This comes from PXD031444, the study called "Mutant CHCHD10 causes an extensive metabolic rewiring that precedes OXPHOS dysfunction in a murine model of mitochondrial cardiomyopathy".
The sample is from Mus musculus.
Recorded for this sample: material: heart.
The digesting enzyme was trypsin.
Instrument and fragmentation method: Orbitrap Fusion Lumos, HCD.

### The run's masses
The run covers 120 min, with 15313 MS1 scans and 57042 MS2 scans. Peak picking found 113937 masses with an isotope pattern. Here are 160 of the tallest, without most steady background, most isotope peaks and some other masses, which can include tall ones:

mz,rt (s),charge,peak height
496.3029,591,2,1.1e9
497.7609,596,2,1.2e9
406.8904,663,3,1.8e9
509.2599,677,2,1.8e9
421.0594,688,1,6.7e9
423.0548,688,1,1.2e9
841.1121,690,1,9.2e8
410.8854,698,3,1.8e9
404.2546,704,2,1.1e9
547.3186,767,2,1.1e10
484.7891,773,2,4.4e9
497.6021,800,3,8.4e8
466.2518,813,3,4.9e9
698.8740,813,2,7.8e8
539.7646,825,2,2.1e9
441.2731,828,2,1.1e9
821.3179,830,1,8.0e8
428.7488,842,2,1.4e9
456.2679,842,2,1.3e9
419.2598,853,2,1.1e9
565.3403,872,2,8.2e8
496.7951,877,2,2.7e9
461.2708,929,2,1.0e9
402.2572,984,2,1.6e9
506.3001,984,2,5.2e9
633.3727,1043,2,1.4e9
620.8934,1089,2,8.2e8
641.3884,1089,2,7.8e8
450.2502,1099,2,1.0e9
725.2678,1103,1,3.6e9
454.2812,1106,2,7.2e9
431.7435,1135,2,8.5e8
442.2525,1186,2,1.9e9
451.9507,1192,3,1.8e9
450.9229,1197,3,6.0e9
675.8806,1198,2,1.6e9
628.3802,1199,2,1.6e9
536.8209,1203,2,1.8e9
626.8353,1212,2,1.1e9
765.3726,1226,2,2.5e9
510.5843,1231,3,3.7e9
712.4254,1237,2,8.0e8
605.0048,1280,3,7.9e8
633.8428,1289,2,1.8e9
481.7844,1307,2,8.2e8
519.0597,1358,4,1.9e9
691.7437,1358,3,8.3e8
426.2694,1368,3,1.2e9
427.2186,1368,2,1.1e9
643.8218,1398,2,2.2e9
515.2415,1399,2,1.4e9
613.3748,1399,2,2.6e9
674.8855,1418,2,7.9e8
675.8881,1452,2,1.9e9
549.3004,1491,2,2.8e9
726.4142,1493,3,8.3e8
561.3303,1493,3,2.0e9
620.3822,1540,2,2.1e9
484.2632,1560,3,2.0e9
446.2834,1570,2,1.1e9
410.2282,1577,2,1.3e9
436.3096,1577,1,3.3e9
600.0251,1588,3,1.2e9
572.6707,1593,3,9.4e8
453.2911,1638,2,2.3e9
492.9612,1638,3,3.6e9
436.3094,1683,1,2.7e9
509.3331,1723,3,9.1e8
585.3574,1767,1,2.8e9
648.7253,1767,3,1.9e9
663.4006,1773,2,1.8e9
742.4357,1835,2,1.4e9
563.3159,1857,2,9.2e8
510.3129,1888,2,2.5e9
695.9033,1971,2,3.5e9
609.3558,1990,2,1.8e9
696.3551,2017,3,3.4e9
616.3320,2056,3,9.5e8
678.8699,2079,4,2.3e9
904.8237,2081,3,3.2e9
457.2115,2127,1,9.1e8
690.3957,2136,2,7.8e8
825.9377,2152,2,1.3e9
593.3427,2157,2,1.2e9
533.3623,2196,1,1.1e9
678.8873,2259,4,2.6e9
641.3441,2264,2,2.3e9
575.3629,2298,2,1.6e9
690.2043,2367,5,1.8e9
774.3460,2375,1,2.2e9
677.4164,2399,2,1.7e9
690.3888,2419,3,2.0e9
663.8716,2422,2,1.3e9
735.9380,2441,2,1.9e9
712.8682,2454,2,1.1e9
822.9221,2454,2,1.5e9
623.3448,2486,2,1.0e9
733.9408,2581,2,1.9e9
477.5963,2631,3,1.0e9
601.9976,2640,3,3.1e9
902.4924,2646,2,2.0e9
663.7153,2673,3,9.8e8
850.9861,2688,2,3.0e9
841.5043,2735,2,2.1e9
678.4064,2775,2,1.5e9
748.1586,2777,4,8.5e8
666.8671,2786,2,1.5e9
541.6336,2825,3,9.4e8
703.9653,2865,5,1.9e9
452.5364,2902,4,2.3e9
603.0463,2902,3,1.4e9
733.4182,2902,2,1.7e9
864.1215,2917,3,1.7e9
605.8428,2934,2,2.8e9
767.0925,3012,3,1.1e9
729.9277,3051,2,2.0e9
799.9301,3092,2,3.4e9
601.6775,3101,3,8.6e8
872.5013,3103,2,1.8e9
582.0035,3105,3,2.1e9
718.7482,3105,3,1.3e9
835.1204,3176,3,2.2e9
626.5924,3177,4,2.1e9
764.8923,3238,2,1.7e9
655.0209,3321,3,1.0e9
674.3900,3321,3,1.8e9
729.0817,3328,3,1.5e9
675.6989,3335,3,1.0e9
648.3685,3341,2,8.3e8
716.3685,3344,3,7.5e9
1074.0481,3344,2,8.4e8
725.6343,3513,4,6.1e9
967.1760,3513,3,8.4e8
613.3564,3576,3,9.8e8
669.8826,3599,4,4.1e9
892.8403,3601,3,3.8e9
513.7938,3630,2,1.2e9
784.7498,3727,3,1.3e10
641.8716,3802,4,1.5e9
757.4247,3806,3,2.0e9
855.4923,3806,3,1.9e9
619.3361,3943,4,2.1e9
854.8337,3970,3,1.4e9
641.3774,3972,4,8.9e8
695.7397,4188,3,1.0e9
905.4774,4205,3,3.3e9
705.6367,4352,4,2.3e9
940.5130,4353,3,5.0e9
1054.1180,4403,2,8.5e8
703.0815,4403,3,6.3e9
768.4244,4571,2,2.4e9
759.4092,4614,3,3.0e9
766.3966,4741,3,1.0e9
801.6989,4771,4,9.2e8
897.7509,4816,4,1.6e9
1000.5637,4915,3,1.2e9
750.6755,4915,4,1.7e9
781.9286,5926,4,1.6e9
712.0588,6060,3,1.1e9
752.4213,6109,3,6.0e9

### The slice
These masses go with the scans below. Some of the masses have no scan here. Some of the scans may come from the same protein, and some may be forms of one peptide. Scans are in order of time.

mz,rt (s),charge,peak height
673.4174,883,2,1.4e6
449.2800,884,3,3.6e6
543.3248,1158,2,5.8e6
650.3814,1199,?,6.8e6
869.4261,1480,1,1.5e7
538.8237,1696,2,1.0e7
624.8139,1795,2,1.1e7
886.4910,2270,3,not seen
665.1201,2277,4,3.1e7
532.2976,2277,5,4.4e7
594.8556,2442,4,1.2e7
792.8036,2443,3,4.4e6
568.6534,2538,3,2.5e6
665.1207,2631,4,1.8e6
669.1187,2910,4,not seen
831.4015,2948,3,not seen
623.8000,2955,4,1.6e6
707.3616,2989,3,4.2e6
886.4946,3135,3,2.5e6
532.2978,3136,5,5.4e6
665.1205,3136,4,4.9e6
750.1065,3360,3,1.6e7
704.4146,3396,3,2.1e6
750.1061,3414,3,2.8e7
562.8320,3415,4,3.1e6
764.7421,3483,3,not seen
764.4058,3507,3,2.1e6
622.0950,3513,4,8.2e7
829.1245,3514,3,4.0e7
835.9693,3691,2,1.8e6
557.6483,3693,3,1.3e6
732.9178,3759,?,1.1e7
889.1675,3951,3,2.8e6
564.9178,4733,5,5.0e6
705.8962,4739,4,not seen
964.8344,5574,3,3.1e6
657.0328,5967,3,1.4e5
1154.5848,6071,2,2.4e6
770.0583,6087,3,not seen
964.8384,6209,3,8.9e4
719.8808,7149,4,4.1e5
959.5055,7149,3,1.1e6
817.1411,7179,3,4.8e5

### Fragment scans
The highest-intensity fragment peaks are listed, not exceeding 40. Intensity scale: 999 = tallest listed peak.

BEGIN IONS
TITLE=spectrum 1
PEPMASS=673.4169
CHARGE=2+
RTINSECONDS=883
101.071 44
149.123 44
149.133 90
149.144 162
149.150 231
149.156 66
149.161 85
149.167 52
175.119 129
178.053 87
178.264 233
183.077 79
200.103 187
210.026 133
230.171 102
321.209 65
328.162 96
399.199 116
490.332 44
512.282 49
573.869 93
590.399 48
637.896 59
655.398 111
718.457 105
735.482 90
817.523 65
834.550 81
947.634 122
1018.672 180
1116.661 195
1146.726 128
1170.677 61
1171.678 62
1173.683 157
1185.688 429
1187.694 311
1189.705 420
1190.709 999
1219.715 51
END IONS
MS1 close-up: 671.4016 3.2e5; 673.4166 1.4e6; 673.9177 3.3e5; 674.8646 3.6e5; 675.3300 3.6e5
Interpreted peaks: 175.12 [y1 +R], 735.48 [y3 +QK(tmtpro)], 834.55 [y4 +V], 947.63 [y5 +L], 1018.67 [y6 +A], 1146.73 [y7 +Q], 573.87 [y7++], 637.90 [y8++ +Q], 200.10 [b2 +AQ], 328.16 [b3 +Q], 399.20 [b4 +A], 512.28 [b5 +L], 590.40 [y2-NH3], 718.46 [y3-NH3], 817.52 [y4-NH3], 183.08 [b2-NH3], 101.07 [imm. Q]
Proposed peptides: {"AQQALVQK(tmtpro)R": 0.99}

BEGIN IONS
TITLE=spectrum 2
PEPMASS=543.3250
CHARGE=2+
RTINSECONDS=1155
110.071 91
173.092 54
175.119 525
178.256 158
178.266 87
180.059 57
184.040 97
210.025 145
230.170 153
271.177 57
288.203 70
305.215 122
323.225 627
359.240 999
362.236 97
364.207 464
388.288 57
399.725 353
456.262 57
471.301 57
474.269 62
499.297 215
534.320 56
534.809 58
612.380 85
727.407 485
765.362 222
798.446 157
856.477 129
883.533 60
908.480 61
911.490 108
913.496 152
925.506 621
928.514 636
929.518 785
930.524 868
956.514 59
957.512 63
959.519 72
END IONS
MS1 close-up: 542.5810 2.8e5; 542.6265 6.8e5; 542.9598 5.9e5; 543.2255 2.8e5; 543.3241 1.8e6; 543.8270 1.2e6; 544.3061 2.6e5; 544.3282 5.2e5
Interpreted peaks: 175.12 [y1 +R], 288.20 [y2 +L], 359.24 [y3 +A], 474.27 [y4 +D], 362.24 [b1 +(tmtpro)-G], 499.30 [b2 +H], 612.38 [b3 +I], 727.41 [b4 +D], 364.21 [b4++], 798.45 [b5 +A], 399.73 [b5++], 271.18 [y2-NH3], 471.30 [a2], 534.32 [p-H2O++], 534.81 [p-NH3++], 110.07 [imm. H], 305.22 [whole tag]
Proposed peptides: {"(tmtpro)-GHIDALR": 0.99}

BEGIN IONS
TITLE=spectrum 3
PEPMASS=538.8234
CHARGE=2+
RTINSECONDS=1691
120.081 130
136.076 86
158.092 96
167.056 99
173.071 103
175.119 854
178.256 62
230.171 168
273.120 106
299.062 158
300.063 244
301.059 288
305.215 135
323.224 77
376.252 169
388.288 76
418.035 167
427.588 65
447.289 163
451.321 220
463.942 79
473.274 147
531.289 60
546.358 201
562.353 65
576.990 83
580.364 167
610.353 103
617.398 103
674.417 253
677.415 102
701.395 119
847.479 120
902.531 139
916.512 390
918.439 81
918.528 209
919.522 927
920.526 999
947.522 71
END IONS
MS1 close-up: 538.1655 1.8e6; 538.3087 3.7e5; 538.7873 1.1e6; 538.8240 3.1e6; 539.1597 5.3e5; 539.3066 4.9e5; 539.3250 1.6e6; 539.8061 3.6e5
Interpreted peaks: 175.12 [y1 +R], 531.29 [y5], 701.40 [y7 +AV], 376.25 [b1 +(tmtpro)-A], 447.29 [b2 +A], 546.36 [b3 +V], 617.40 [b4 +A], 674.42 [b5 +G], 902.53 [b7 +LD], 158.09 [y1-NH3], 273.12 [y2-NH3], 305.22 [whole tag]
Proposed peptides: {"(tmtpro)-AAVAGLDR": 0.99}

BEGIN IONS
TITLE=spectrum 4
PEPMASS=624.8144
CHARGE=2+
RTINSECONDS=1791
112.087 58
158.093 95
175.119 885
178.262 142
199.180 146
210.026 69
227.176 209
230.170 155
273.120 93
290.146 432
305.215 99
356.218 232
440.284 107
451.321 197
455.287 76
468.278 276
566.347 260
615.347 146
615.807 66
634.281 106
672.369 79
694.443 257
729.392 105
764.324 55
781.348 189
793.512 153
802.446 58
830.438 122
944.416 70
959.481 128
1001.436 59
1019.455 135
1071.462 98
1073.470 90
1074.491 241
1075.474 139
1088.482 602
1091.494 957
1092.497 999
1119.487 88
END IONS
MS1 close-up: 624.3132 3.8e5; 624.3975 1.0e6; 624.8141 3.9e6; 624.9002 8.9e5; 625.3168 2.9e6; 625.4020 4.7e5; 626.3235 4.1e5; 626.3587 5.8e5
Interpreted peaks: 175.12 [y1 +R], 290.15 [y2 +D], 634.28 [y6], 781.35 [y7 +F], 468.28 [b1 +(tmtpro)-Y], 615.35 [b2 +F], 672.37 [b3 +G], 729.39 [b4 +G], 830.44 [b5 +T], 959.48 [b6 +E], 158.09 [y1-NH3], 273.12 [y2-NH3], 764.32 [y7-NH3], 440.28 [a1], 802.45 [a5], 615.81 [p-H2O++], 112.09 [imm. R-NH3], 305.22 [whole tag]
Proposed peptides: {"(tmtpro)-YFGGTEDR": 0.99}

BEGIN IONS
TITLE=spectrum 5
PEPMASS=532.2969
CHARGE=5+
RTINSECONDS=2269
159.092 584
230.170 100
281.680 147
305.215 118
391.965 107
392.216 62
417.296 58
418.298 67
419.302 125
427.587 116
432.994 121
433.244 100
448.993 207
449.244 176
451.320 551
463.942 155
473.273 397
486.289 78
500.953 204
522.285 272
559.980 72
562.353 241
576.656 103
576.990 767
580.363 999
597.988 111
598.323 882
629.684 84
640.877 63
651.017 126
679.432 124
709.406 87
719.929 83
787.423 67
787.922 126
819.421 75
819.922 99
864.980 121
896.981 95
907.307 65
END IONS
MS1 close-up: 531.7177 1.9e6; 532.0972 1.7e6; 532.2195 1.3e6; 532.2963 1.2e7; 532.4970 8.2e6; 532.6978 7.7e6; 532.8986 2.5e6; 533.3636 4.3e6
Interpreted peaks: 451.32 [y1 +K(tmtpro)], 580.36 [y2 +E], 679.43 [y3 +V], 640.88 [b5++], 427.59 [b5+++], 709.41 [b6++ +H], 473.27 [b6+++], 522.29 [b7+++ +M(ox)], 559.98 [b8+++ +I], 896.98 [b9++ +D], 598.32 [b9+++], 562.35 [y2-H2O], 281.68 [y2-H2O++], 159.09 [imm. W], 305.22 [whole tag]
Proposed peptides: {"(tmtpro)-RK(tmtpro)EEEHM(ox)IDWVEK(tmtpro)": 0.99}

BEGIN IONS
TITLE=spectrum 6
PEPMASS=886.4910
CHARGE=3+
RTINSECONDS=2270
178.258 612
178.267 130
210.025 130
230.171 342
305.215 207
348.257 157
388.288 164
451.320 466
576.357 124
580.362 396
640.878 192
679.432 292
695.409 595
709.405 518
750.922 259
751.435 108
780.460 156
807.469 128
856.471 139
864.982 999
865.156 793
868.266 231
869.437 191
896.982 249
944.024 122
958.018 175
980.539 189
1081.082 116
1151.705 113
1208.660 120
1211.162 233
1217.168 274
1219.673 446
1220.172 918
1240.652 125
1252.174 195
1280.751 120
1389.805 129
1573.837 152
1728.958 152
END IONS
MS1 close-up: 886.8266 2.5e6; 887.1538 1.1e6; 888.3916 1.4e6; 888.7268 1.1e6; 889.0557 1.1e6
Same neutral mass as scan 5, at another charge and at about the same time. The peaks in common include that scan's b5++, b6++, b9++, y1, y2 and y3.
Interpreted peaks: 451.32 [y1 +K(tmtpro)], 580.36 [y2 +E], 679.43 [y3 +V], 980.54 [y5 +DW], 1240.65 [y7 +M(ox)I], 1151.71 [b4], 576.36 [b4++], 1280.75 [b5 +E], 640.88 [b5++], 709.41 [b6++ +H], 896.98 [b9++ +M(ox)ID], 1728.96 [b9-CH4SO], 865.16 [p-CH4SO+++], 305.22 [whole tag]
Proposed peptides: {"(tmtpro)-RK(tmtpro)EEEHM(ox)IDWVEK(tmtpro)": 0.99}

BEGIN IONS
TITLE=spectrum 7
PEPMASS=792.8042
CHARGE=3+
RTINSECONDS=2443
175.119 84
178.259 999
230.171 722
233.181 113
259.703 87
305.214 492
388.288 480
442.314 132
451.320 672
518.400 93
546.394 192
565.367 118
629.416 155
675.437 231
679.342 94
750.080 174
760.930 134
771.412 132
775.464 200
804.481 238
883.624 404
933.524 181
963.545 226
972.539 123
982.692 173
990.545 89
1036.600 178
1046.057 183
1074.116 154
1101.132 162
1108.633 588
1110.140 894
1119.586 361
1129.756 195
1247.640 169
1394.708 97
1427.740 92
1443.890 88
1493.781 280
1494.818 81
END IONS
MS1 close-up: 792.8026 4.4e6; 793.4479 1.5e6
Interpreted peaks: 451.32 [y1 +K(tmtpro)], 883.62 [y2 +K(tmtpro)], 442.31 [y2++], 982.69 [y3 +V], 1129.76 [y4 +F], 629.42 [y5++ +Q], 1443.89 [y7 +GE], 546.39 [b2 +K(tmtpro)L], 675.44 [b3 +E], 804.48 [b4 +E], 933.52 [b5 +E], 990.55 [b6 +G], 1119.59 [b7 +E], 1247.64 [b8 +Q], 1394.71 [b9 +F], 1493.78 [b10 +V], 963.55 [b11++ +K(tmtpro)], 518.40 [a2], 305.21 [whole tag]
Proposed peptides: {"K(tmtpro)LEEEGEQFVK(tmtpro)K(tmtpro)": 0.90, "(tmtpro)-KLEEEGEQFVK(tmtpro)K(tmtpro)": 0.05}
The site of the modification is ambiguous.

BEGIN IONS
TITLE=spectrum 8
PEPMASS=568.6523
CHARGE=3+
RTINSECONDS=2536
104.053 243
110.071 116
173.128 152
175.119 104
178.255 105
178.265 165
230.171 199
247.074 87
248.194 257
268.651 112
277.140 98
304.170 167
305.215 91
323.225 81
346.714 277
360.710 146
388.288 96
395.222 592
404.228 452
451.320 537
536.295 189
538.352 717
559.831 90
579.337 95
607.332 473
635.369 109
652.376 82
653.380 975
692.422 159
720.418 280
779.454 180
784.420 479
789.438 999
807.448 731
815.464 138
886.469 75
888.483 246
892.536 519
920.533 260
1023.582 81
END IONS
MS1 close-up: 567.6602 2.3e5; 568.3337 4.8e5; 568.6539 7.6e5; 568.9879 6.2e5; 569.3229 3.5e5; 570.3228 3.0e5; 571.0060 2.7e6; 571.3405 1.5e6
Interpreted peaks: 451.32 [y1 +K(tmtpro)], 538.35 [y2 +S], 653.38 [y3 +D], 784.42 [y4 +M], 536.30 [b4], 268.65 [b4++], 607.33 [b5 +A], 304.17 [b5++], 720.42 [b6 +I], 360.71 [b6++], 807.45 [b7 +S], 404.23 [b7++], 920.53 [b8 +I], 635.37 [y3-H2O], 277.14 [b2-NH3], 789.44 [b7-H2O], 395.22 [b7-H2O++], 579.34 [a5], 692.42 [a6], 779.45 [a7], 892.54 [a8], 247.07 [internal MD], 104.05 [imm. M], 110.07 [imm. H], 305.22 [whole tag]
Proposed peptides: {"HRLEAISIMDSK(tmtpro)": 0.99}

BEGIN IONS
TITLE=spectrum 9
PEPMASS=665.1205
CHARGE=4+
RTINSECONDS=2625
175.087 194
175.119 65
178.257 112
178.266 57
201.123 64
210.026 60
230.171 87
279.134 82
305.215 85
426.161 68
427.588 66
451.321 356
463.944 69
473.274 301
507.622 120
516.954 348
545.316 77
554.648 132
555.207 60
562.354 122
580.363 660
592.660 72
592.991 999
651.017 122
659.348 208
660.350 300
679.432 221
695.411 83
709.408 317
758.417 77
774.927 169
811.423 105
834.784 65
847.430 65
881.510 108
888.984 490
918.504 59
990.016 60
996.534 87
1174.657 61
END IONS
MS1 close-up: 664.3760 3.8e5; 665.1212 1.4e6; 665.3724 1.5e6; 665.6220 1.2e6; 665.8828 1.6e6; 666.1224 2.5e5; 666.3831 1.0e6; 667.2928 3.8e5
Same neutral mass as scan 6, at another charge, but 6 min later. A modification may sit on another residue here, which would move the fragments between the two sites. Shared peaks include that scan's b6++, y1, y2 and y3.
Interpreted peaks: 451.32 [y1 +K(tmtpro)], 580.36 [y2 +E], 679.43 [y3 +V], 881.51 [y4 +W(ox)], 996.53 [y5 +D], 427.59 [b5+++], 709.41 [b6++ +H], 473.27 [b6+++], 774.93 [b7++ +M], 516.95 [b7+++], 554.65 [b8+++ +I], 888.98 [b9++ +D], 592.99 [b9+++], 990.02 [b10++ +W(ox)], 660.35 [b10+++], 562.35 [y2-H2O], 305.22 [whole tag]
Proposed peptides: {"(tmtpro)-RK(tmtpro)EEEHMIDW(ox)VEK(tmtpro)": 0.90}

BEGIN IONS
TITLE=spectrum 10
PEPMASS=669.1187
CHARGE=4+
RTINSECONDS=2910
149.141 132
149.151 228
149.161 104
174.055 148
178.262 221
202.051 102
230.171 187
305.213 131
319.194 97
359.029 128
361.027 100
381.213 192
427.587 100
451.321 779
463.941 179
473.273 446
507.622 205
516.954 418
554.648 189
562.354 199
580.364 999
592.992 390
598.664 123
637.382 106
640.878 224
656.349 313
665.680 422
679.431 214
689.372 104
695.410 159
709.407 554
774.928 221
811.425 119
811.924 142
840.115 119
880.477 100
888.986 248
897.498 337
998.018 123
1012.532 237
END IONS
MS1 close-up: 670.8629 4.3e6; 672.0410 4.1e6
Compared with scan 9, this peptide measures about 15.99 Da heavier. Shared peaks include scan 9's b7++, b7+++, b8+++, b9++, b9+++, y1, y2 and y3. Moved by the same mass, divided by the ion's charge: that scan's b10++ to 998.02, b10+++ to 665.68, y4 to 897.50, y5 to 1012.53.
Interpreted peaks: 451.32 [y1 +K(tmtpro)], 580.36 [y2 +E], 679.43 [y3 +V], 897.50 [y4 +W(diox)], 1012.53 [y5 +D], 640.88 [b5++], 427.59 [b5+++], 709.41 [b6++ +H], 473.27 [b6+++], 774.93 [b7++ +M], 516.95 [b7+++], 554.65 [b8+++ +I], 888.99 [b9++ +D], 592.99 [b9+++], 998.02 [b10++ +W(diox)], 665.68 [b10+++], 562.35 [y2-H2O], 880.48 [y4-NH3], 305.21 [whole tag]
Proposed peptides: {"(tmtpro)-RK(tmtpro)EEEHMIDW(diox)VEK(tmtpro)": 0.90}

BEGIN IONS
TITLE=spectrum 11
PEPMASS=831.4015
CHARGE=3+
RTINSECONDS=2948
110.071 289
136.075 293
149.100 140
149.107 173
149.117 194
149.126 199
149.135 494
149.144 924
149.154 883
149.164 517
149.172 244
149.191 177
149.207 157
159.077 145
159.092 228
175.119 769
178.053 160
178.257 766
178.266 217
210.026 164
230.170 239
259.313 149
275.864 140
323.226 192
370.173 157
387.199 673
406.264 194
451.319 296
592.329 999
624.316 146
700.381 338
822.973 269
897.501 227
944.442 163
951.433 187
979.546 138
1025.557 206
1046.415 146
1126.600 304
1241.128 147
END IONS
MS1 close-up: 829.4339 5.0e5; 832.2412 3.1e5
Interpreted peaks: 175.12 [y1 +R], 387.20 [y3 +PD], 897.50 [y7], 1025.56 [y8 +Q], 1126.60 [y9 +T], 406.26 [b1 +(tmtpro)-T], 592.33 [b3 +AD], 370.17 [y3-NH3], 110.07 [imm. H], 136.08 [imm. Y]
Proposed peptides: {"(tmtpro)-TADPC(cam)C(cam)YGHTQFHLIPDR": 0.90}

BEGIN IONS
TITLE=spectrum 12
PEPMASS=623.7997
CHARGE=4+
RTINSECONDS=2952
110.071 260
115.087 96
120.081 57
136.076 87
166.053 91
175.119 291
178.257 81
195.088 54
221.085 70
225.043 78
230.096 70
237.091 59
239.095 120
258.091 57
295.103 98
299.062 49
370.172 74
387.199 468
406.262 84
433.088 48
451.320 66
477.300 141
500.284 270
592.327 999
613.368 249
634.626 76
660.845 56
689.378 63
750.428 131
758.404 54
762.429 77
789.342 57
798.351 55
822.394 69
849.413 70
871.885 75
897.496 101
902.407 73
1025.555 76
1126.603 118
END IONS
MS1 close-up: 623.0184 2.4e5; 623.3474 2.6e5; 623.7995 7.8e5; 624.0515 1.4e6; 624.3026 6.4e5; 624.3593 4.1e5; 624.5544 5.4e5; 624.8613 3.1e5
Same neutral mass as scan 11, in a different charge state and at about the same time. Recurring here: that scan's b1, b3, y1, y3, y7, y8 and y9.
Interpreted peaks: 175.12 [y1 +R], 387.20 [y3 +PD], 500.28 [y4 +I], 613.37 [y5 +L], 750.43 [y6 +H], 897.50 [y7 +F], 1025.56 [y8 +Q], 1126.60 [y9 +T], 660.85 [y11++ +GH], 822.39 [y13++ +C(cam)Y], 902.41 [y14++ +C(cam)], 406.26 [b1 +(tmtpro)-T], 477.30 [b2 +A], 592.33 [b3 +D], 689.38 [b4 +P], 849.41 [b5 +C(cam)], 798.35 [b11++], 871.89 [b12++ +F], 370.17 [y3-NH3], 789.34 [b11-H2O++], 195.09 [internal GH], 230.10 [internal PC(cam)-CO], 258.09 [internal PC(cam)], 110.07 [imm. H], 120.08 [imm. F], 136.08 [imm. Y]
Proposed peptides: {"(tmtpro)-TADPC(cam)C(cam)YGHTQFHLIPDR": 0.99}

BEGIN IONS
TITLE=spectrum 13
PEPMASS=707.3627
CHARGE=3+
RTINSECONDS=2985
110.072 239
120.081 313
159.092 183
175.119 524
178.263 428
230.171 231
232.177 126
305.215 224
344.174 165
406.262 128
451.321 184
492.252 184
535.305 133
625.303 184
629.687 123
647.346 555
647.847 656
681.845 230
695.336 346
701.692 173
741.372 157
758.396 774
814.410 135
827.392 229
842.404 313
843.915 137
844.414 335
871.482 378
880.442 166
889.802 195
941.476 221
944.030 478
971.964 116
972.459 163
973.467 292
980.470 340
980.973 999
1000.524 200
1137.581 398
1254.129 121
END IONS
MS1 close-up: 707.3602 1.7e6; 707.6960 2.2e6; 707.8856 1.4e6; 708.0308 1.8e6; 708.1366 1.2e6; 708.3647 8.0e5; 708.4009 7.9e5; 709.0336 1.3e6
Interpreted peaks: 175.12 [y1 +R], 758.40 [y6], 871.48 [y7 +I], 1000.52 [y8 +E], 1137.58 [y9 +H], 647.35 [y10++ +R], 843.92 [y13++ +FMD], 827.39 [b4], 492.25 [b5++ +R], 625.30 [b7++ +HE], 681.85 [b8++ +I], 880.44 [b12++], 344.17 [y2-NH3], 741.37 [y6-NH3], 406.26 [a1], 701.69 [p-NH3+++], 110.07 [imm. H], 120.08 [imm. F], 159.09 [imm. W], 305.22 [whole tag], 647.85 [y10++ M+1]
Proposed peptides: {"(tmtpro)-EFMDRHEIPTAQWR": 0.99}

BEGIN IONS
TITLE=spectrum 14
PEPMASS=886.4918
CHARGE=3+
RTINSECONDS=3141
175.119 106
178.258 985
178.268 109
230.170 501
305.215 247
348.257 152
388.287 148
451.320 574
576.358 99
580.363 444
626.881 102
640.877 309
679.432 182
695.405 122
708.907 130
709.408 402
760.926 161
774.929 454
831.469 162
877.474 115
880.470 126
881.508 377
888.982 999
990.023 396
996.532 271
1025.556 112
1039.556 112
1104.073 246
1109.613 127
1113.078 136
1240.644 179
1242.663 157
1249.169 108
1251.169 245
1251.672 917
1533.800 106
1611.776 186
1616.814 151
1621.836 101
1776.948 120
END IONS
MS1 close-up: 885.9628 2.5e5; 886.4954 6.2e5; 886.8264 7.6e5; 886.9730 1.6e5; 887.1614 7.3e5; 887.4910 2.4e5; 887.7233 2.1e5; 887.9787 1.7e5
Same neutral mass as scan 9, at another charge, but 9 min later. Shared peaks include scan 9's b7++, b9++, b10++, y1, y2, y3, y4 and y5.
Interpreted peaks: 451.32 [y1 +K(tmtpro)], 580.36 [y2 +E], 679.43 [y3 +V], 881.51 [y4 +W(ox)], 996.53 [y5 +D], 1109.61 [y6 +I], 576.36 [b4++], 640.88 [b5++ +E], 709.41 [b6++ +H], 774.93 [b7++ +M], 831.47 [b8++ +I], 1776.95 [b9 +D], 888.98 [b9++], 990.02 [b10++ +W(ox)], 1039.56 [b11++ +V], 1104.07 [b12++ +E], 305.22 [whole tag]
Proposed peptides: {"(tmtpro)-RK(tmtpro)EEEHMIDW(ox)VEK(tmtpro)": 0.99}

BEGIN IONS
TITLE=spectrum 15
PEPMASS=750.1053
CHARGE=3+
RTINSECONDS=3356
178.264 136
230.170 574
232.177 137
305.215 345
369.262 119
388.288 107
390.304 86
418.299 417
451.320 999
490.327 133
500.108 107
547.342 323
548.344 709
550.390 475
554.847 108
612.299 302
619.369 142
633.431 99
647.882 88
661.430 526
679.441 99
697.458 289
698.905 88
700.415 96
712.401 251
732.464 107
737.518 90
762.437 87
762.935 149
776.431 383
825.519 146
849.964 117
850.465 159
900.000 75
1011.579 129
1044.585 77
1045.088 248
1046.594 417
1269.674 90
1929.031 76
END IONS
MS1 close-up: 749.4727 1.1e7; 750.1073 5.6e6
Interpreted peaks: 451.32 [y1 +K(tmtpro)], 550.39 [y2 +V], 697.46 [y3 +F], 825.52 [y4 +Q], 1011.58 [y6 +GE], 1269.67 [y8 +EE], 737.52 [b1 +(tmtpro)-K(tmtpro)], 369.26 [b1++], 490.33 [b3++ +LE], 554.85 [b4++ +E], 619.37 [b5++ +E], 647.88 [b6++ +G], 712.40 [b7++ +E], 776.43 [b8++ +Q], 849.96 [b9++ +F], 305.22 [whole tag], 850.47 [b9++ M+1]
Proposed peptides: {"(tmtpro)-K(tmtpro)LEEEGEQFVK(tmtpro)": 0.99}

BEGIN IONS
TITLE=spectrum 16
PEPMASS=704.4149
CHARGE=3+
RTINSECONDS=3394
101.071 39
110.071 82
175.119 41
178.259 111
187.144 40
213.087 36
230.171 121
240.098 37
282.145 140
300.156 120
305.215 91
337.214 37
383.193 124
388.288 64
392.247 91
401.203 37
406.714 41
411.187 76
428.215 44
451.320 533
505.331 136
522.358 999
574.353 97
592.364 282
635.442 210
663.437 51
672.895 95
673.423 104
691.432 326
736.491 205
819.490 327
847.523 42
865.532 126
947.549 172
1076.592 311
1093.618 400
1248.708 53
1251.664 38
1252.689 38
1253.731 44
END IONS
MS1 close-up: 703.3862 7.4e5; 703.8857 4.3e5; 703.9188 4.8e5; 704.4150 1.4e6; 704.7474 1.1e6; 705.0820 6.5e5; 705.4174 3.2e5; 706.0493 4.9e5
Interpreted peaks: 451.32 [y1 +K(tmtpro)], 522.36 [y2 +A], 635.44 [y3 +I], 736.49 [y4 +T], 865.53 [y5 +E], 392.25 [b1 +(tmtpro)-S], 505.33 [b2 +I], 592.36 [b3 +S], 691.43 [b4 +V], 819.49 [b5 +Q], 947.55 [b6 +Q], 1076.59 [b7 +E], 847.52 [y5-H2O], 574.35 [b3-H2O], 673.42 [b4-H2O], 663.44 [a4], 282.15 [internal EK(ac)-H2O], 300.16 [internal EK(ac)], 383.19 [internal K(ac)ET-H2O], 401.20 [internal K(ac)ET], 428.22 [internal QEK(ac)], 101.07 [imm. Q], 305.22 [whole tag]
Proposed peptides: {"(tmtpro)-SISVQQEK(ac)ETIAK(tmtpro)": 0.90}

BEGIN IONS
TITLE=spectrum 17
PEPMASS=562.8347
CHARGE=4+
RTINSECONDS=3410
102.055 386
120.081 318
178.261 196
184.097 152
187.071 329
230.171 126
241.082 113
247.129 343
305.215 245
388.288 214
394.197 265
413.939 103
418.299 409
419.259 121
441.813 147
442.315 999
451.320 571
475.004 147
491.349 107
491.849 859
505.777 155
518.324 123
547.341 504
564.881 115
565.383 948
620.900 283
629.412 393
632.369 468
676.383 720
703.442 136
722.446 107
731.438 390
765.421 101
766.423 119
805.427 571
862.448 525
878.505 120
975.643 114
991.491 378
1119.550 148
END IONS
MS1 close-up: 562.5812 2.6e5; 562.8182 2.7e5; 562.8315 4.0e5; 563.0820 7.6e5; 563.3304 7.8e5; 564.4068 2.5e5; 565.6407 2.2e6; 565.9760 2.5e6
Compared with scan 7, this peptide measures about 128.08 Da lighter. Recurring here: scan 7's y1, y2++ and y5++. Shifted by that mass: that scan's b4 to 676.38 (b3 here), b5 to 805.43 (b4 here), b6 to 862.45 (b5 here), b7 to 991.49 (b6 here), b8 to 1119.55 (b7 here).
Interpreted peaks: 451.32 [y1 +K(tmtpro)], 442.32 [y2++ +K(tmtpro)], 491.85 [y3++ +V], 565.38 [y4++ +F], 629.41 [y5++ +Q], 722.45 [y7++ +GE], 418.30 [b1 +(tmtpro)-L], 547.34 [b2 +E], 676.38 [b3 +E], 805.43 [b4 +E], 862.45 [b5 +G], 991.49 [b6 +E], 1119.55 [b7 +Q], 620.90 [y5-NH3++], 187.07 [internal EG], 102.06 [imm. E], 120.08 [imm. F], 305.22 [whole tag]
Proposed peptides: {"(tmtpro)-LEEEGEQFVK(tmtpro)K(tmtpro)": 0.90}

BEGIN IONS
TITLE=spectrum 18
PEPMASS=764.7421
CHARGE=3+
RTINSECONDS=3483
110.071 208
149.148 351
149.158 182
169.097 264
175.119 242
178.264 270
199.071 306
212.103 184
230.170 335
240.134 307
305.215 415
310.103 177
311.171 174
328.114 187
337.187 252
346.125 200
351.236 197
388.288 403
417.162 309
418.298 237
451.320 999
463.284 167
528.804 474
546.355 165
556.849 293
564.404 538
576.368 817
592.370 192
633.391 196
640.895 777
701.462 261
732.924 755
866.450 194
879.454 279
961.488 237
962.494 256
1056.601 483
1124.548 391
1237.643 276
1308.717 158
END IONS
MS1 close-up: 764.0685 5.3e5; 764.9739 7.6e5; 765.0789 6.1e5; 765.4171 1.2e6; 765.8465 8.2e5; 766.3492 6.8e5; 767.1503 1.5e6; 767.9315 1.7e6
Interpreted peaks: 175.12 [y1 +R], 961.49 [y8], 463.28 [b2 +(tmtpro)-AS], 576.37 [b3 +L], 305.22 [whole tag], 962.49 [y8 M+1]
Proposed peptides: {"(tmtpro)-ASLPPSSSAEVSAIQC(cam)NIR as its M+1 isotope": 0.60}

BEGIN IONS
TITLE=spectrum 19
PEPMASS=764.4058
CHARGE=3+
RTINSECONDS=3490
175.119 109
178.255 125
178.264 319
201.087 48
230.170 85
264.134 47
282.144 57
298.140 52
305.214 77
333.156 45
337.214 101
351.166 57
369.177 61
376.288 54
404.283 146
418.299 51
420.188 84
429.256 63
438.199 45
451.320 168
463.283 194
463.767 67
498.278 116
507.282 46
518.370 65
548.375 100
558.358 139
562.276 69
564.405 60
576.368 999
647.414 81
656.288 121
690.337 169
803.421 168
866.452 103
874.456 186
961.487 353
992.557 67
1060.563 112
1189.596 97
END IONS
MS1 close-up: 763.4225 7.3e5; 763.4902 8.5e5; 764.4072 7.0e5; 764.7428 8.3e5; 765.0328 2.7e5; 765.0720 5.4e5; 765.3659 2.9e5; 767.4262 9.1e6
Interpreted peaks: 175.12 [y1 +R], 562.28 [y4 +C(cam)NI], 690.34 [y5 +Q], 803.42 [y6 +I], 874.46 [y7 +A], 961.49 [y8 +S], 1060.56 [y9 +V], 1189.60 [y10 +E], 463.28 [b2 +(tmtpro)-AS], 576.37 [b3 +L], 558.36 [b3-H2O], 548.38 [a3], 201.09 [internal AE], 264.13 [internal PPS-H2O], 282.14 [internal PPS], 369.18 [internal PPSS], 305.21 [whole tag]
Proposed peptides: {"(tmtpro)-ASLPPSSSAEVSAIQC(cam)NIR": 0.99}

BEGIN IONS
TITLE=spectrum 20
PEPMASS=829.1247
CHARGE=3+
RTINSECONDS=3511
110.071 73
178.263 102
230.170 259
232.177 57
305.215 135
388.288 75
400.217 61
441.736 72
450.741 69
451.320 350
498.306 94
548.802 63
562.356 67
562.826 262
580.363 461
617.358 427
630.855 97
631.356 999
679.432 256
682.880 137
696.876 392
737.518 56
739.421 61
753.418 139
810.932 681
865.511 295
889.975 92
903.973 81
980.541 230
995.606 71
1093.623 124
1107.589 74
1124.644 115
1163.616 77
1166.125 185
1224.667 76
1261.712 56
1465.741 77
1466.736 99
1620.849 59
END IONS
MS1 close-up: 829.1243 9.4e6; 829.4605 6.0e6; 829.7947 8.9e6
Compared with scan 5, this peptide measures about 172.10 Da lighter. Recurring here: that scan's y1, y2 and y3. Shifted by that mass, divided by the ion's charge: that scan's b9++ to 810.93 (b8++ here).
Interpreted peaks: 451.32 [y1 +K(tmtpro)], 580.36 [y2 +E], 679.43 [y3 +V], 865.51 [y4 +W], 980.54 [y5 +D], 1093.62 [y6 +I], 1224.67 [y7 +M], 737.52 [b1 +(tmtpro)-K(tmtpro)], 995.61 [b3 +EE], 498.31 [b3++], 1124.64 [b4 +E], 562.83 [b4++], 1261.71 [b5 +H], 631.36 [b5++], 696.88 [b6++ +M], 753.42 [b7++ +I], 1620.85 [b8 +D], 810.93 [b8++], 903.97 [b9++ +W], 562.36 [y2-H2O], 110.07 [imm. H], 305.22 [whole tag]
Proposed peptides: {"(tmtpro)-K(tmtpro)EEEHMIDWVEK(tmtpro)": 0.99}

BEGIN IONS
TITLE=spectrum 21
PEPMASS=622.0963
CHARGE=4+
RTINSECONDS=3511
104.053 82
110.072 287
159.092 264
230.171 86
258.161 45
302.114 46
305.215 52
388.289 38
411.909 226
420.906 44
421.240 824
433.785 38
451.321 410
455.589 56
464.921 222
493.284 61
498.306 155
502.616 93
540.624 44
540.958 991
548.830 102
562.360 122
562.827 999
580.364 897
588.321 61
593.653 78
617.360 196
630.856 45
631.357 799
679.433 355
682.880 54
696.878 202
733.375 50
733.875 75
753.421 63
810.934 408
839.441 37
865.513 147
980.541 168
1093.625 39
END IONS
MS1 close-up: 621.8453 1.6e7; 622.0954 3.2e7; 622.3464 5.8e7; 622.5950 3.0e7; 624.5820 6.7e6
The same neutral mass as scan 20, at another charge and at about the same time. Shared peaks include that scan's b7++, b8++, y1, y2, y3, y4, y5 and y6.
Interpreted peaks: 451.32 [y1 +K(tmtpro)], 580.36 [y2 +E], 679.43 [y3 +V], 865.51 [y4 +W], 980.54 [y5 +D], 1093.63 [y6 +I], 433.79 [b2++ +(tmtpro)-K(tmtpro)E], 498.31 [b3++ +E], 562.83 [b4++ +E], 631.36 [b5++ +H], 421.24 [b5+++], 696.88 [b6++ +M], 464.92 [b6+++], 753.42 [b7++ +I], 502.62 [b7+++], 810.93 [b8++ +D], 540.96 [b8+++], 302.11 [internal DW], 104.05 [imm. M], 110.07 [imm. H], 159.09 [imm. W], 305.22 [whole tag]
Proposed peptides: {"(tmtpro)-K(tmtpro)EEEHMIDWVEK(tmtpro)": 0.99}

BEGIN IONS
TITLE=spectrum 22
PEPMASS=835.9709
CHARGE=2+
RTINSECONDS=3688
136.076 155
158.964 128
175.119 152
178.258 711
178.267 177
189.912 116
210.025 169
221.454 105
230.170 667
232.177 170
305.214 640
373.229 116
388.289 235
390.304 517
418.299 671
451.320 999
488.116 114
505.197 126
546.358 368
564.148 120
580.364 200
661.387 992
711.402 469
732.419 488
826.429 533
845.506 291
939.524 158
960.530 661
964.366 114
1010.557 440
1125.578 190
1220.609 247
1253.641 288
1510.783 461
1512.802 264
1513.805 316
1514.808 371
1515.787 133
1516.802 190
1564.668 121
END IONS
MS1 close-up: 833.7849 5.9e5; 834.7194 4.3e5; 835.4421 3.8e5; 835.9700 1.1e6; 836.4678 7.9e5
Interpreted peaks: 451.32 [y1 +K(tmtpro)], 580.36 [y2 +E], 711.40 [y3 +M], 826.43 [y4 +D], 939.52 [y5 +I], 1010.56 [y6 +A], 1125.58 [y7 +D], 1253.64 [y8 +Q], 418.30 [b1 +(tmtpro)-I], 546.36 [b2 +Q], 661.39 [b3 +D], 732.42 [b4 +A], 845.51 [b5 +I], 960.53 [b6 +D], 1220.61 [b8 +ME], 390.30 [a1], 305.21 [whole tag]
Proposed peptides: {"(tmtpro)-IQDAIDMEK(tmtpro)": 0.99}

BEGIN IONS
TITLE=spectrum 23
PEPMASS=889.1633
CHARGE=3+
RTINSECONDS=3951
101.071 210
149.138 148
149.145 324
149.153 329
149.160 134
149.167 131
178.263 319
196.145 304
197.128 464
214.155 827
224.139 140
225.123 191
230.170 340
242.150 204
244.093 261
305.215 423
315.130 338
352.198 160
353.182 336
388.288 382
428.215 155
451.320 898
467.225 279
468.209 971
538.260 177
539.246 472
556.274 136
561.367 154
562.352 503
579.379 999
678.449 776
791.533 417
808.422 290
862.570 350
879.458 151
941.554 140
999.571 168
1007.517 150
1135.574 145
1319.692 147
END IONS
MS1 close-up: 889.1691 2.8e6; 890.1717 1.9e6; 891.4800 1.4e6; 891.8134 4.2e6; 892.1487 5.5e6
Interpreted peaks: 451.32 [y1 +K(tmtpro)], 579.38 [y2 +Q], 678.45 [y3 +V], 791.53 [y4 +L], 862.57 [y5 +A], 941.55 [y11++], 242.15 [b2 +QI], 556.27 [b5 +QDA], 561.37 [y2-H2O], 562.35 [y2-NH3], 224.14 [b2-H2O], 225.12 [b2-NH3], 352.20 [b3-H2O], 353.18 [b3-NH3], 467.23 [b4-H2O], 468.21 [b4-NH3], 538.26 [b5-H2O], 539.25 [b5-NH3], 101.07 [a1], 214.16 [a2], 244.09 [internal QD], 315.13 [internal QDA], 428.22 [internal IQDA], 808.42 [internal DMEK(tmtpro)], 305.22 [whole tag]
Proposed peptides: {"QIQDAIDMEK(tmtpro)AQQALVQK(tmtpro)": 0.90}

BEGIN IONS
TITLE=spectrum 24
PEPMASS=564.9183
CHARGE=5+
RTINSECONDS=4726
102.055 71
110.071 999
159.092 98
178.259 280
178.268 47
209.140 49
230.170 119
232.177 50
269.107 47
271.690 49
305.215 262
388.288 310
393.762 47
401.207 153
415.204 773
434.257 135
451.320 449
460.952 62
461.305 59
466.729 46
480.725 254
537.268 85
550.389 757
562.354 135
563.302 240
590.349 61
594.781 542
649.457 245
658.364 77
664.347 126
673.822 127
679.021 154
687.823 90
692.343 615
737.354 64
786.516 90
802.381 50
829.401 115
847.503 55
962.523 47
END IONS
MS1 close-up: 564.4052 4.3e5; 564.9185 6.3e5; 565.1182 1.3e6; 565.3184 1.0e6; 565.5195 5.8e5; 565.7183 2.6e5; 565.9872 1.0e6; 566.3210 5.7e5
Interpreted peaks: 451.32 [y1 +K(tmtpro)], 550.39 [y2 +V], 649.46 [y3 +V], 786.52 [y4 +H], 393.76 [y4++], 434.26 [b1 +(tmtpro)-E], 563.30 [b2 +E], 692.34 [b3 +E], 829.40 [b4 +H], 415.20 [b4++], 480.73 [b5++ +M], 537.27 [b6++ +I], 594.78 [b7++ +D], 687.82 [b8++ +W], 737.35 [b9++ +V], 679.02 [b11+++ +EK(tmtpro)], 664.35 [a3], 269.11 [internal HM], 562.35 [internal EK(tmtpro)], 847.50 [internal WVEK(tmtpro)], 102.06 [imm. E], 110.07 [imm. H], 159.09 [imm. W], 305.22 [whole tag]
Proposed peptides: {"(tmtpro)-EEEHMIDWVEK(tmtpro)HVVK(tmtpro)": 0.99}

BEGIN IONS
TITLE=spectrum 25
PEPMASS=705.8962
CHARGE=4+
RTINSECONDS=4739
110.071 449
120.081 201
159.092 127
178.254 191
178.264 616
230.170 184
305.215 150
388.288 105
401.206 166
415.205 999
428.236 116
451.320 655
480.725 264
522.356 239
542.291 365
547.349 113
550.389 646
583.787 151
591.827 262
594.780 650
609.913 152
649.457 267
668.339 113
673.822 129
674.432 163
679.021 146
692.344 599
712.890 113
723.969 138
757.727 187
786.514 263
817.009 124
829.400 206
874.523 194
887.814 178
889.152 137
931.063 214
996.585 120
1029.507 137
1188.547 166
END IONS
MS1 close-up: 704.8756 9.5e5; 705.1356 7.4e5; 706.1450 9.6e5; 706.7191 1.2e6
Same neutral mass as scan 24, in a different charge state and at about the same time. The peaks in common include that scan's b4++, b5++, b7++, b11+++, y1, y2, y3 and y4.
Interpreted peaks: 451.32 [y1 +K(tmtpro)], 550.39 [y2 +V], 649.46 [y3 +V], 786.51 [y4 +H], 609.91 [y5++ +K(tmtpro)], 674.43 [y6++ +E], 723.97 [y7++ +V], 817.01 [y8++ +W], 874.52 [y9++ +D], 931.06 [y10++ +I], 996.59 [y11++ +M], 692.34 [b3 +(tmtpro)-EEE], 829.40 [b4 +H], 415.21 [b4++], 480.73 [b5++ +M], 1188.55 [b7 +ID], 594.78 [b7++], 679.02 [b11+++], 757.73 [b13+++ +HV], 110.07 [imm. H], 159.09 [imm. W], 305.22 [whole tag]
Proposed peptides: {"(tmtpro)-EEEHMIDWVEK(tmtpro)HVVK(tmtpro)": 0.99}

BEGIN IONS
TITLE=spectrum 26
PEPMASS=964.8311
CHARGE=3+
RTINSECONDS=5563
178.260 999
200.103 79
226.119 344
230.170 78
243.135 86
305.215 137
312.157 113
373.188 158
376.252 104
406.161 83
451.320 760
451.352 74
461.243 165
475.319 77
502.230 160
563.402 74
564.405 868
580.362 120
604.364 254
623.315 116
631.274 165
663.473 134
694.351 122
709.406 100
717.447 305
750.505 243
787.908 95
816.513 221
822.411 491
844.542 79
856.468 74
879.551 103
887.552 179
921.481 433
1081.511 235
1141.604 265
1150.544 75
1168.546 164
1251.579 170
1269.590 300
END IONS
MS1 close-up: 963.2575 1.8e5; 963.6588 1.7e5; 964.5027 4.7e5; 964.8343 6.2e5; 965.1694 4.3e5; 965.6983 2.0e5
Interpreted peaks: 451.32 [y1 +K(tmtpro)], 580.36 [y2 +E], 709.41 [y3 +E], 856.47 [y4 +F], 1141.60 [y7 +PST], 376.25 [b1 +(tmtpro)-A], 475.32 [b2 +V], 604.36 [b3 +E], 717.45 [b4 +I], 816.51 [b5 +V], 887.55 [b6 +A], 406.16 [internal FEE], 305.22 [whole tag]
Proposed peptides: {"(tmtpro)-AVEIVAQEM(ox)MTDLPSTFEEK(tmtpro)": 0.50, "(tmtpro)-AVEIVAQEMM(ox)TDLPSTFEEK(tmtpro)": 0.45}
The site of the modification is ambiguous.
Further peaks fit a co-eluting peptide: (tmtpro)-GTC(cam)AQVC(cam)STPQFEELESVLK(tmtpro) (3+, m/z 964.50): 564.41 [y2], 623.32 [b3], 663.47 [y3], 694.35 [b4], 750.51 [y4], 822.41 [b5], 879.55 [y5], 921.48 [b6], 1081.51 [b7], 1168.55 [b8], 1269.59 [b9]

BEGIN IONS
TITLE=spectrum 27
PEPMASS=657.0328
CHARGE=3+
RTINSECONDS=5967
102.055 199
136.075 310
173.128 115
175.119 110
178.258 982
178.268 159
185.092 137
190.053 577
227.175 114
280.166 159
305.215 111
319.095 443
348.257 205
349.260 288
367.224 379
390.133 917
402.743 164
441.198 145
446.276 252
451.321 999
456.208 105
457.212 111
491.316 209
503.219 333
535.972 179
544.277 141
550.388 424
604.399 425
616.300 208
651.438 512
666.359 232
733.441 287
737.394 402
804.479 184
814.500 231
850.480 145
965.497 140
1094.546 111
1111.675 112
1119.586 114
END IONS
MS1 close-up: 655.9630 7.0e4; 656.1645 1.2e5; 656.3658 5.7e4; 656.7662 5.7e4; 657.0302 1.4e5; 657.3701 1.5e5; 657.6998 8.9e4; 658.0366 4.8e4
Interpreted peaks: 451.32 [y1 +K(tmtpro)], 550.39 [y2 +V], 651.44 [y3 +T], 814.50 [y4 +Y], 1111.68 [y7 +PSL], 190.05 [b1 +(ac)-M(ox)], 319.10 [b2 +E], 390.13 [b3 +A], 503.22 [b4 +L], 616.30 [b5 +I], 185.09 [internal PS], 227.18 [internal LI], 102.06 [imm. E], 136.08 [imm. Y], 305.22 [whole tag]
Proposed peptides: {"(ac)-M(ox)EALILEPSLYTVK(tmtpro)": 0.99}

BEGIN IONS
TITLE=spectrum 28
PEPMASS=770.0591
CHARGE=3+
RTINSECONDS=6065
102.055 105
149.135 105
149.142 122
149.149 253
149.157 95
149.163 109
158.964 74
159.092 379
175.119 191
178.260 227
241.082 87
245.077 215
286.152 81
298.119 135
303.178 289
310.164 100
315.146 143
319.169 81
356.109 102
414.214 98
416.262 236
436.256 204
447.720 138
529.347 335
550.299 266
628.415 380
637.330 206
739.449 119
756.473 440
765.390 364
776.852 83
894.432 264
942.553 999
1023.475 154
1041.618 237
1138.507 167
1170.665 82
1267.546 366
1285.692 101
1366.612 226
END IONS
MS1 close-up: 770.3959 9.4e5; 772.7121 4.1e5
Interpreted peaks: 175.12 [y1 +R], 303.18 [y3 +GA], 416.26 [y4 +I], 529.35 [y5 +I], 628.42 [y6 +V], 756.47 [y7 +Q], 942.55 [y8 +W], 1041.62 [y9 +V], 1170.67 [y10 +E], 1285.69 [y11 +D], 436.26 [b1 +(tmtpro)-M], 550.30 [b2 +N], 637.33 [b3 +S], 765.39 [b4 +Q], 894.43 [b5 +E], 1023.48 [b6 +E], 1138.51 [b7 +D], 1267.55 [b8 +E], 1366.61 [b9 +V], 286.15 [y3-NH3], 739.45 [y7-NH3], 245.08 [internal ED], 315.15 [internal WQ], 414.21 [internal VWQ], 102.06 [imm. E], 159.09 [imm. W]
Proposed peptides: {"(tmtpro)-MNSQEEDEVWQVIIGAR": 0.99}

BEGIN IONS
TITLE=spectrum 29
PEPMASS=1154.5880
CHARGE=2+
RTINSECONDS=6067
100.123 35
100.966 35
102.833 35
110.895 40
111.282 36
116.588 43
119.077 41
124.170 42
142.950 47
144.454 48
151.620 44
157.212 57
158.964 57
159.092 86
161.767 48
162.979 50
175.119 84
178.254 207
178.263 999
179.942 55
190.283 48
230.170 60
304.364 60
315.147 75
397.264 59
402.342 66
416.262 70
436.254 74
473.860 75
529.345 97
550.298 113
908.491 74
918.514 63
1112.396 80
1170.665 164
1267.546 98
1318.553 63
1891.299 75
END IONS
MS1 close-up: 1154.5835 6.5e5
The same neutral mass as scan 28, in a different charge state and at about the same time. The peaks in common include that scan's b1, b2, b8, y1, y4, y5 and y10.
Interpreted peaks: 175.12 [y1 +R], 416.26 [y4 +IGA], 529.35 [y5 +I], 1170.67 [y10], 436.25 [b1 +(tmtpro)-M], 550.30 [b2 +N], 1267.55 [b8], 159.09 [imm. W]
Proposed peptides: {"(tmtpro)-MNSQEEDEVWQVIIGAR": 0.90}

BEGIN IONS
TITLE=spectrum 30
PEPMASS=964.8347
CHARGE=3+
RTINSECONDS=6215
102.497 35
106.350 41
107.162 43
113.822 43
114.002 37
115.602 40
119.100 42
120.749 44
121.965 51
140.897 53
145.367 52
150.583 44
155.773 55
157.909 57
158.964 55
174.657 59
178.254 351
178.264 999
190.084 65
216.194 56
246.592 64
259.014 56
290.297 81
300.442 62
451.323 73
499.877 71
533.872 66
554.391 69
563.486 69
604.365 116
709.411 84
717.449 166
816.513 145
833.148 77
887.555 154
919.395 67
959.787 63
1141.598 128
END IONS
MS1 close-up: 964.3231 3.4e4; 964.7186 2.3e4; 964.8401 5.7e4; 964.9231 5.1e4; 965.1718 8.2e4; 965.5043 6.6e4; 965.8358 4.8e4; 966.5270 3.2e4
Interpreted peaks: 451.32 [y1 +K(tmtpro)], 709.41 [y3 +EE], 1141.60 [y7], 604.37 [b3 +(tmtpro)-AVE], 717.45 [b4 +I], 816.51 [b5 +V], 887.56 [b6 +A]
Proposed peptides: {"(tmtpro)-AVEIVAQEM(ox)MTDLPSTFEEK(tmtpro)": 0.45, "(tmtpro)-AVEIVAQEMM(ox)TDLPSTFEEK(tmtpro)": 0.45}
The site of the modification is ambiguous.

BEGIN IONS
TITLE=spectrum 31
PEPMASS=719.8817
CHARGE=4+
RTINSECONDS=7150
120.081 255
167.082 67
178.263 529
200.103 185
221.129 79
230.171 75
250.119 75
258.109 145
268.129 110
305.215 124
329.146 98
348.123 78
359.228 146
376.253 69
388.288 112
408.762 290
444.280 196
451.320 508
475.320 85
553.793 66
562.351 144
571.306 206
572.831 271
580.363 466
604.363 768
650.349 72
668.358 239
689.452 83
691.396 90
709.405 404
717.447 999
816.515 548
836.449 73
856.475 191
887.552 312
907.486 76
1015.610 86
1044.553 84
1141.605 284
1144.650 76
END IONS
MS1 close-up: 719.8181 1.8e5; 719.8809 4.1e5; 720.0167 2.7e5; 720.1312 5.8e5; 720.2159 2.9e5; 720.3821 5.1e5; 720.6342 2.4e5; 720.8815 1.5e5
Interpreted peaks: 451.32 [y1 +K(tmtpro)], 580.36 [y2 +E], 709.41 [y3 +E], 856.48 [y4 +F], 1044.55 [y6 +ST], 1141.61 [y7 +P], 571.31 [y7++], 376.25 [b1 +(tmtpro)-A], 475.32 [b2 +V], 604.36 [b3 +E], 717.45 [b4 +I], 816.52 [b5 +V], 887.55 [b6 +A], 1015.61 [b7 +Q], 1144.65 [b8 +E], 562.35 [y2-H2O], 691.40 [y3-H2O], 689.45 [a4], 200.10 [internal AQ], 258.11 [internal QE], 329.15 [internal AQE], 348.12 [internal MTD], 120.08 [imm. F], 305.22 [whole tag]
Proposed peptides: {"(tmtpro)-AVEIVAQEMMTDLPSTFEEK(tmtpro)": 0.99}

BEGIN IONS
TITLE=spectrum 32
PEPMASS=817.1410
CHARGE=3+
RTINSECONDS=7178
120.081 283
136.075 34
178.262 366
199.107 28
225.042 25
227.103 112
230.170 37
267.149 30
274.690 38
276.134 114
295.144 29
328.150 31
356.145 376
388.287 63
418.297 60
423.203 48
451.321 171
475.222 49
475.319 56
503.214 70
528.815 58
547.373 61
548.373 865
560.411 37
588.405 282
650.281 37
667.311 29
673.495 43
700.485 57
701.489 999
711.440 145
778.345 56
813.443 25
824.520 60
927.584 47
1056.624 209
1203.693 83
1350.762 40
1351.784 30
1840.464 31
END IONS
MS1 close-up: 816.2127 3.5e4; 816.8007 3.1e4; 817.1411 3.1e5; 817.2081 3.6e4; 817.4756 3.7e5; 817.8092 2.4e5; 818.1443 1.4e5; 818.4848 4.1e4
Interpreted peaks: 451.32 [y1 +K(tmtpro)], 548.37 [y2 +P], 274.69 [y2++], 711.44 [y3 +Y], 824.52 [y4 +L], 418.30 [b1 +(tmtpro)-L], 475.32 [b2 +G], 588.41 [b3 +L], 701.49 [b4 +I], 927.58 [b6 +PE], 1056.62 [b7 +E], 1203.69 [b8 +F], 1350.76 [b9 +F], 560.41 [a3], 673.50 [a4], 199.11 [internal PE-CO], 227.10 [internal PE], 267.15 [internal FF-CO], 276.13 [internal FQ], 295.14 [internal FF], 356.15 [internal PEE], 423.20 [internal FFQ], 503.21 [internal PEEF], 650.28 [internal PEEFF], 778.35 [internal PEEFFQ], 120.08 [imm. F], 136.08 [imm. Y]
Proposed peptides: {"(tmtpro)-LGLIPEEFFQFLYPK(tmtpro)": 0.99}

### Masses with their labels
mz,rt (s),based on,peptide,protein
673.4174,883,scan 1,AQQALVQK(tmtpro)R,Atp5pb
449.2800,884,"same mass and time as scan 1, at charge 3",AQQALVQK(tmtpro)R,Atp5pb
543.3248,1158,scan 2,(tmtpro)-GHIDALR,Mrps30
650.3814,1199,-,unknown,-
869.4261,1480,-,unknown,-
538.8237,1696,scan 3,(tmtpro)-AAVAGLDR,Gart
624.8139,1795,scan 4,(tmtpro)-YFGGTEDR,Fscn1
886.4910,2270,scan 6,(tmtpro)-RK(tmtpro)EEEHM(ox)IDWVEK(tmtpro),Atp5pb
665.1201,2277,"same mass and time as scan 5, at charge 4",(tmtpro)-RK(tmtpro)EEEHM(ox)IDWVEK(tmtpro),Atp5pb
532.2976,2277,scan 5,(tmtpro)-RK(tmtpro)EEEHM(ox)IDWVEK(tmtpro),Atp5pb
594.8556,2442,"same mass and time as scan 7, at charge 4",K(tmtpro)LEEEGEQFVK(tmtpro)K(tmtpro) (site uncertain),Scp2
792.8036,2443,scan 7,K(tmtpro)LEEEGEQFVK(tmtpro)K(tmtpro) (site uncertain),Scp2
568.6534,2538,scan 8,HRLEAISIMDSK(tmtpro),Vars1
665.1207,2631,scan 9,(tmtpro)-RK(tmtpro)EEEHMIDW(ox)VEK(tmtpro),Atp5pb
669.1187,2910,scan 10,(tmtpro)-RK(tmtpro)EEEHMIDW(diox)VEK(tmtpro),Atp5pb
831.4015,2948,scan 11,(tmtpro)-TADPC(cam)C(cam)YGHTQFHLIPDR,Mrps30
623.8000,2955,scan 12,(tmtpro)-TADPC(cam)C(cam)YGHTQFHLIPDR,Mrps30
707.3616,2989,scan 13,(tmtpro)-EFMDRHEIPTAQWR,Gart
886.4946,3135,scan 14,(tmtpro)-RK(tmtpro)EEEHMIDW(ox)VEK(tmtpro),Atp5pb
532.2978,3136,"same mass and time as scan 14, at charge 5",(tmtpro)-RK(tmtpro)EEEHMIDW(ox)VEK(tmtpro),Atp5pb
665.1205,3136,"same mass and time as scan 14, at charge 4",(tmtpro)-RK(tmtpro)EEEHMIDW(ox)VEK(tmtpro),Atp5pb
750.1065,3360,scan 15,(tmtpro)-K(tmtpro)LEEEGEQFVK(tmtpro),Scp2
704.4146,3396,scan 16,(tmtpro)-SISVQQEK(ac)ETIAK(tmtpro),Atp5pb
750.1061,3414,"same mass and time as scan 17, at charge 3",(tmtpro)-LEEEGEQFVK(tmtpro)K(tmtpro),Scp2
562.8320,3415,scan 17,(tmtpro)-LEEEGEQFVK(tmtpro)K(tmtpro),Scp2
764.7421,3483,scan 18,(tmtpro)-ASLPPSSSAEVSAIQC(cam)NIR as its M+1 isotope (uncertain),"Pecr, if the peptide is right"
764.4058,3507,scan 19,(tmtpro)-ASLPPSSSAEVSAIQC(cam)NIR,Pecr
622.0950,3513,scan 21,(tmtpro)-K(tmtpro)EEEHMIDWVEK(tmtpro),Atp5pb
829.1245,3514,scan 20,(tmtpro)-K(tmtpro)EEEHMIDWVEK(tmtpro),Atp5pb
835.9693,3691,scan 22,(tmtpro)-IQDAIDMEK(tmtpro),Atp5pb
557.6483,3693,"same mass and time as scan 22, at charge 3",(tmtpro)-IQDAIDMEK(tmtpro),Atp5pb
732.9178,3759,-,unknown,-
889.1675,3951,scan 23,QIQDAIDMEK(tmtpro)AQQALVQK(tmtpro),Atp5pb
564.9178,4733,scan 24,(tmtpro)-EEEHMIDWVEK(tmtpro)HVVK(tmtpro),Atp5pb
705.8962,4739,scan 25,(tmtpro)-EEEHMIDWVEK(tmtpro)HVVK(tmtpro),Atp5pb
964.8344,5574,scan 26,(tmtpro)-AVEIVAQEM(ox)MTDLPSTFEEK(tmtpro) (site uncertain),Scp2
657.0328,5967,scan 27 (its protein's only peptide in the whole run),(ac)-M(ox)EALILEPSLYTVK(tmtpro),Copz1 (rests on one peptide)
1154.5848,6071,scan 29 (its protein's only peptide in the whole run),(tmtpro)-MNSQEEDEVWQVIIGAR,Diablo (rests on one peptide)
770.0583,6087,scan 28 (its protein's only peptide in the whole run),(tmtpro)-MNSQEEDEVWQVIIGAR,Diablo (rests on one peptide)
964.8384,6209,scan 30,(tmtpro)-AVEIVAQEM(ox)MTDLPSTFEEK(tmtpro) (site uncertain),Scp2
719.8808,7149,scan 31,(tmtpro)-AVEIVAQEMMTDLPSTFEEK(tmtpro),Scp2
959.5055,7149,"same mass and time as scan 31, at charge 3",(tmtpro)-AVEIVAQEMMTDLPSTFEEK(tmtpro),Scp2
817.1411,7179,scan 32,(tmtpro)-LGLIPEEFFQFLYPK(tmtpro),Atp5pb

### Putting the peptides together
- Scans 1, 5, 6, 9, 10, 14, 16, 20, 21, 22, 23, 24, 25 and 32: 8 peptides of ATP synthase peripheral stalk subunit b, mitochondrial (Atp5pb, Q9CQQ7). These scans cover residues 56-70, 145-163 and 209-238 of its 256 residues.
- Scans 2, 11 and 12: 2 peptides of Large ribosomal subunit protein mL65 (Mrps30, Q9D0G0). These scans cover residues 218-224 and 282-299 of its 442 residues.
- Scans 3 and 13: 2 peptides of Trifunctional purine biosynthetic protein adenosine-3 (Gart, Q64737). These scans cover residues 112-125 and 845-852 of its 1010 residues.
- Scans 7, 15, 17, 26, 30 and 31: 4 peptides of Sterol carrier protein 2 (Scp2, P32020). These scans cover residues 251-270 and 443-454 of its 547 residues.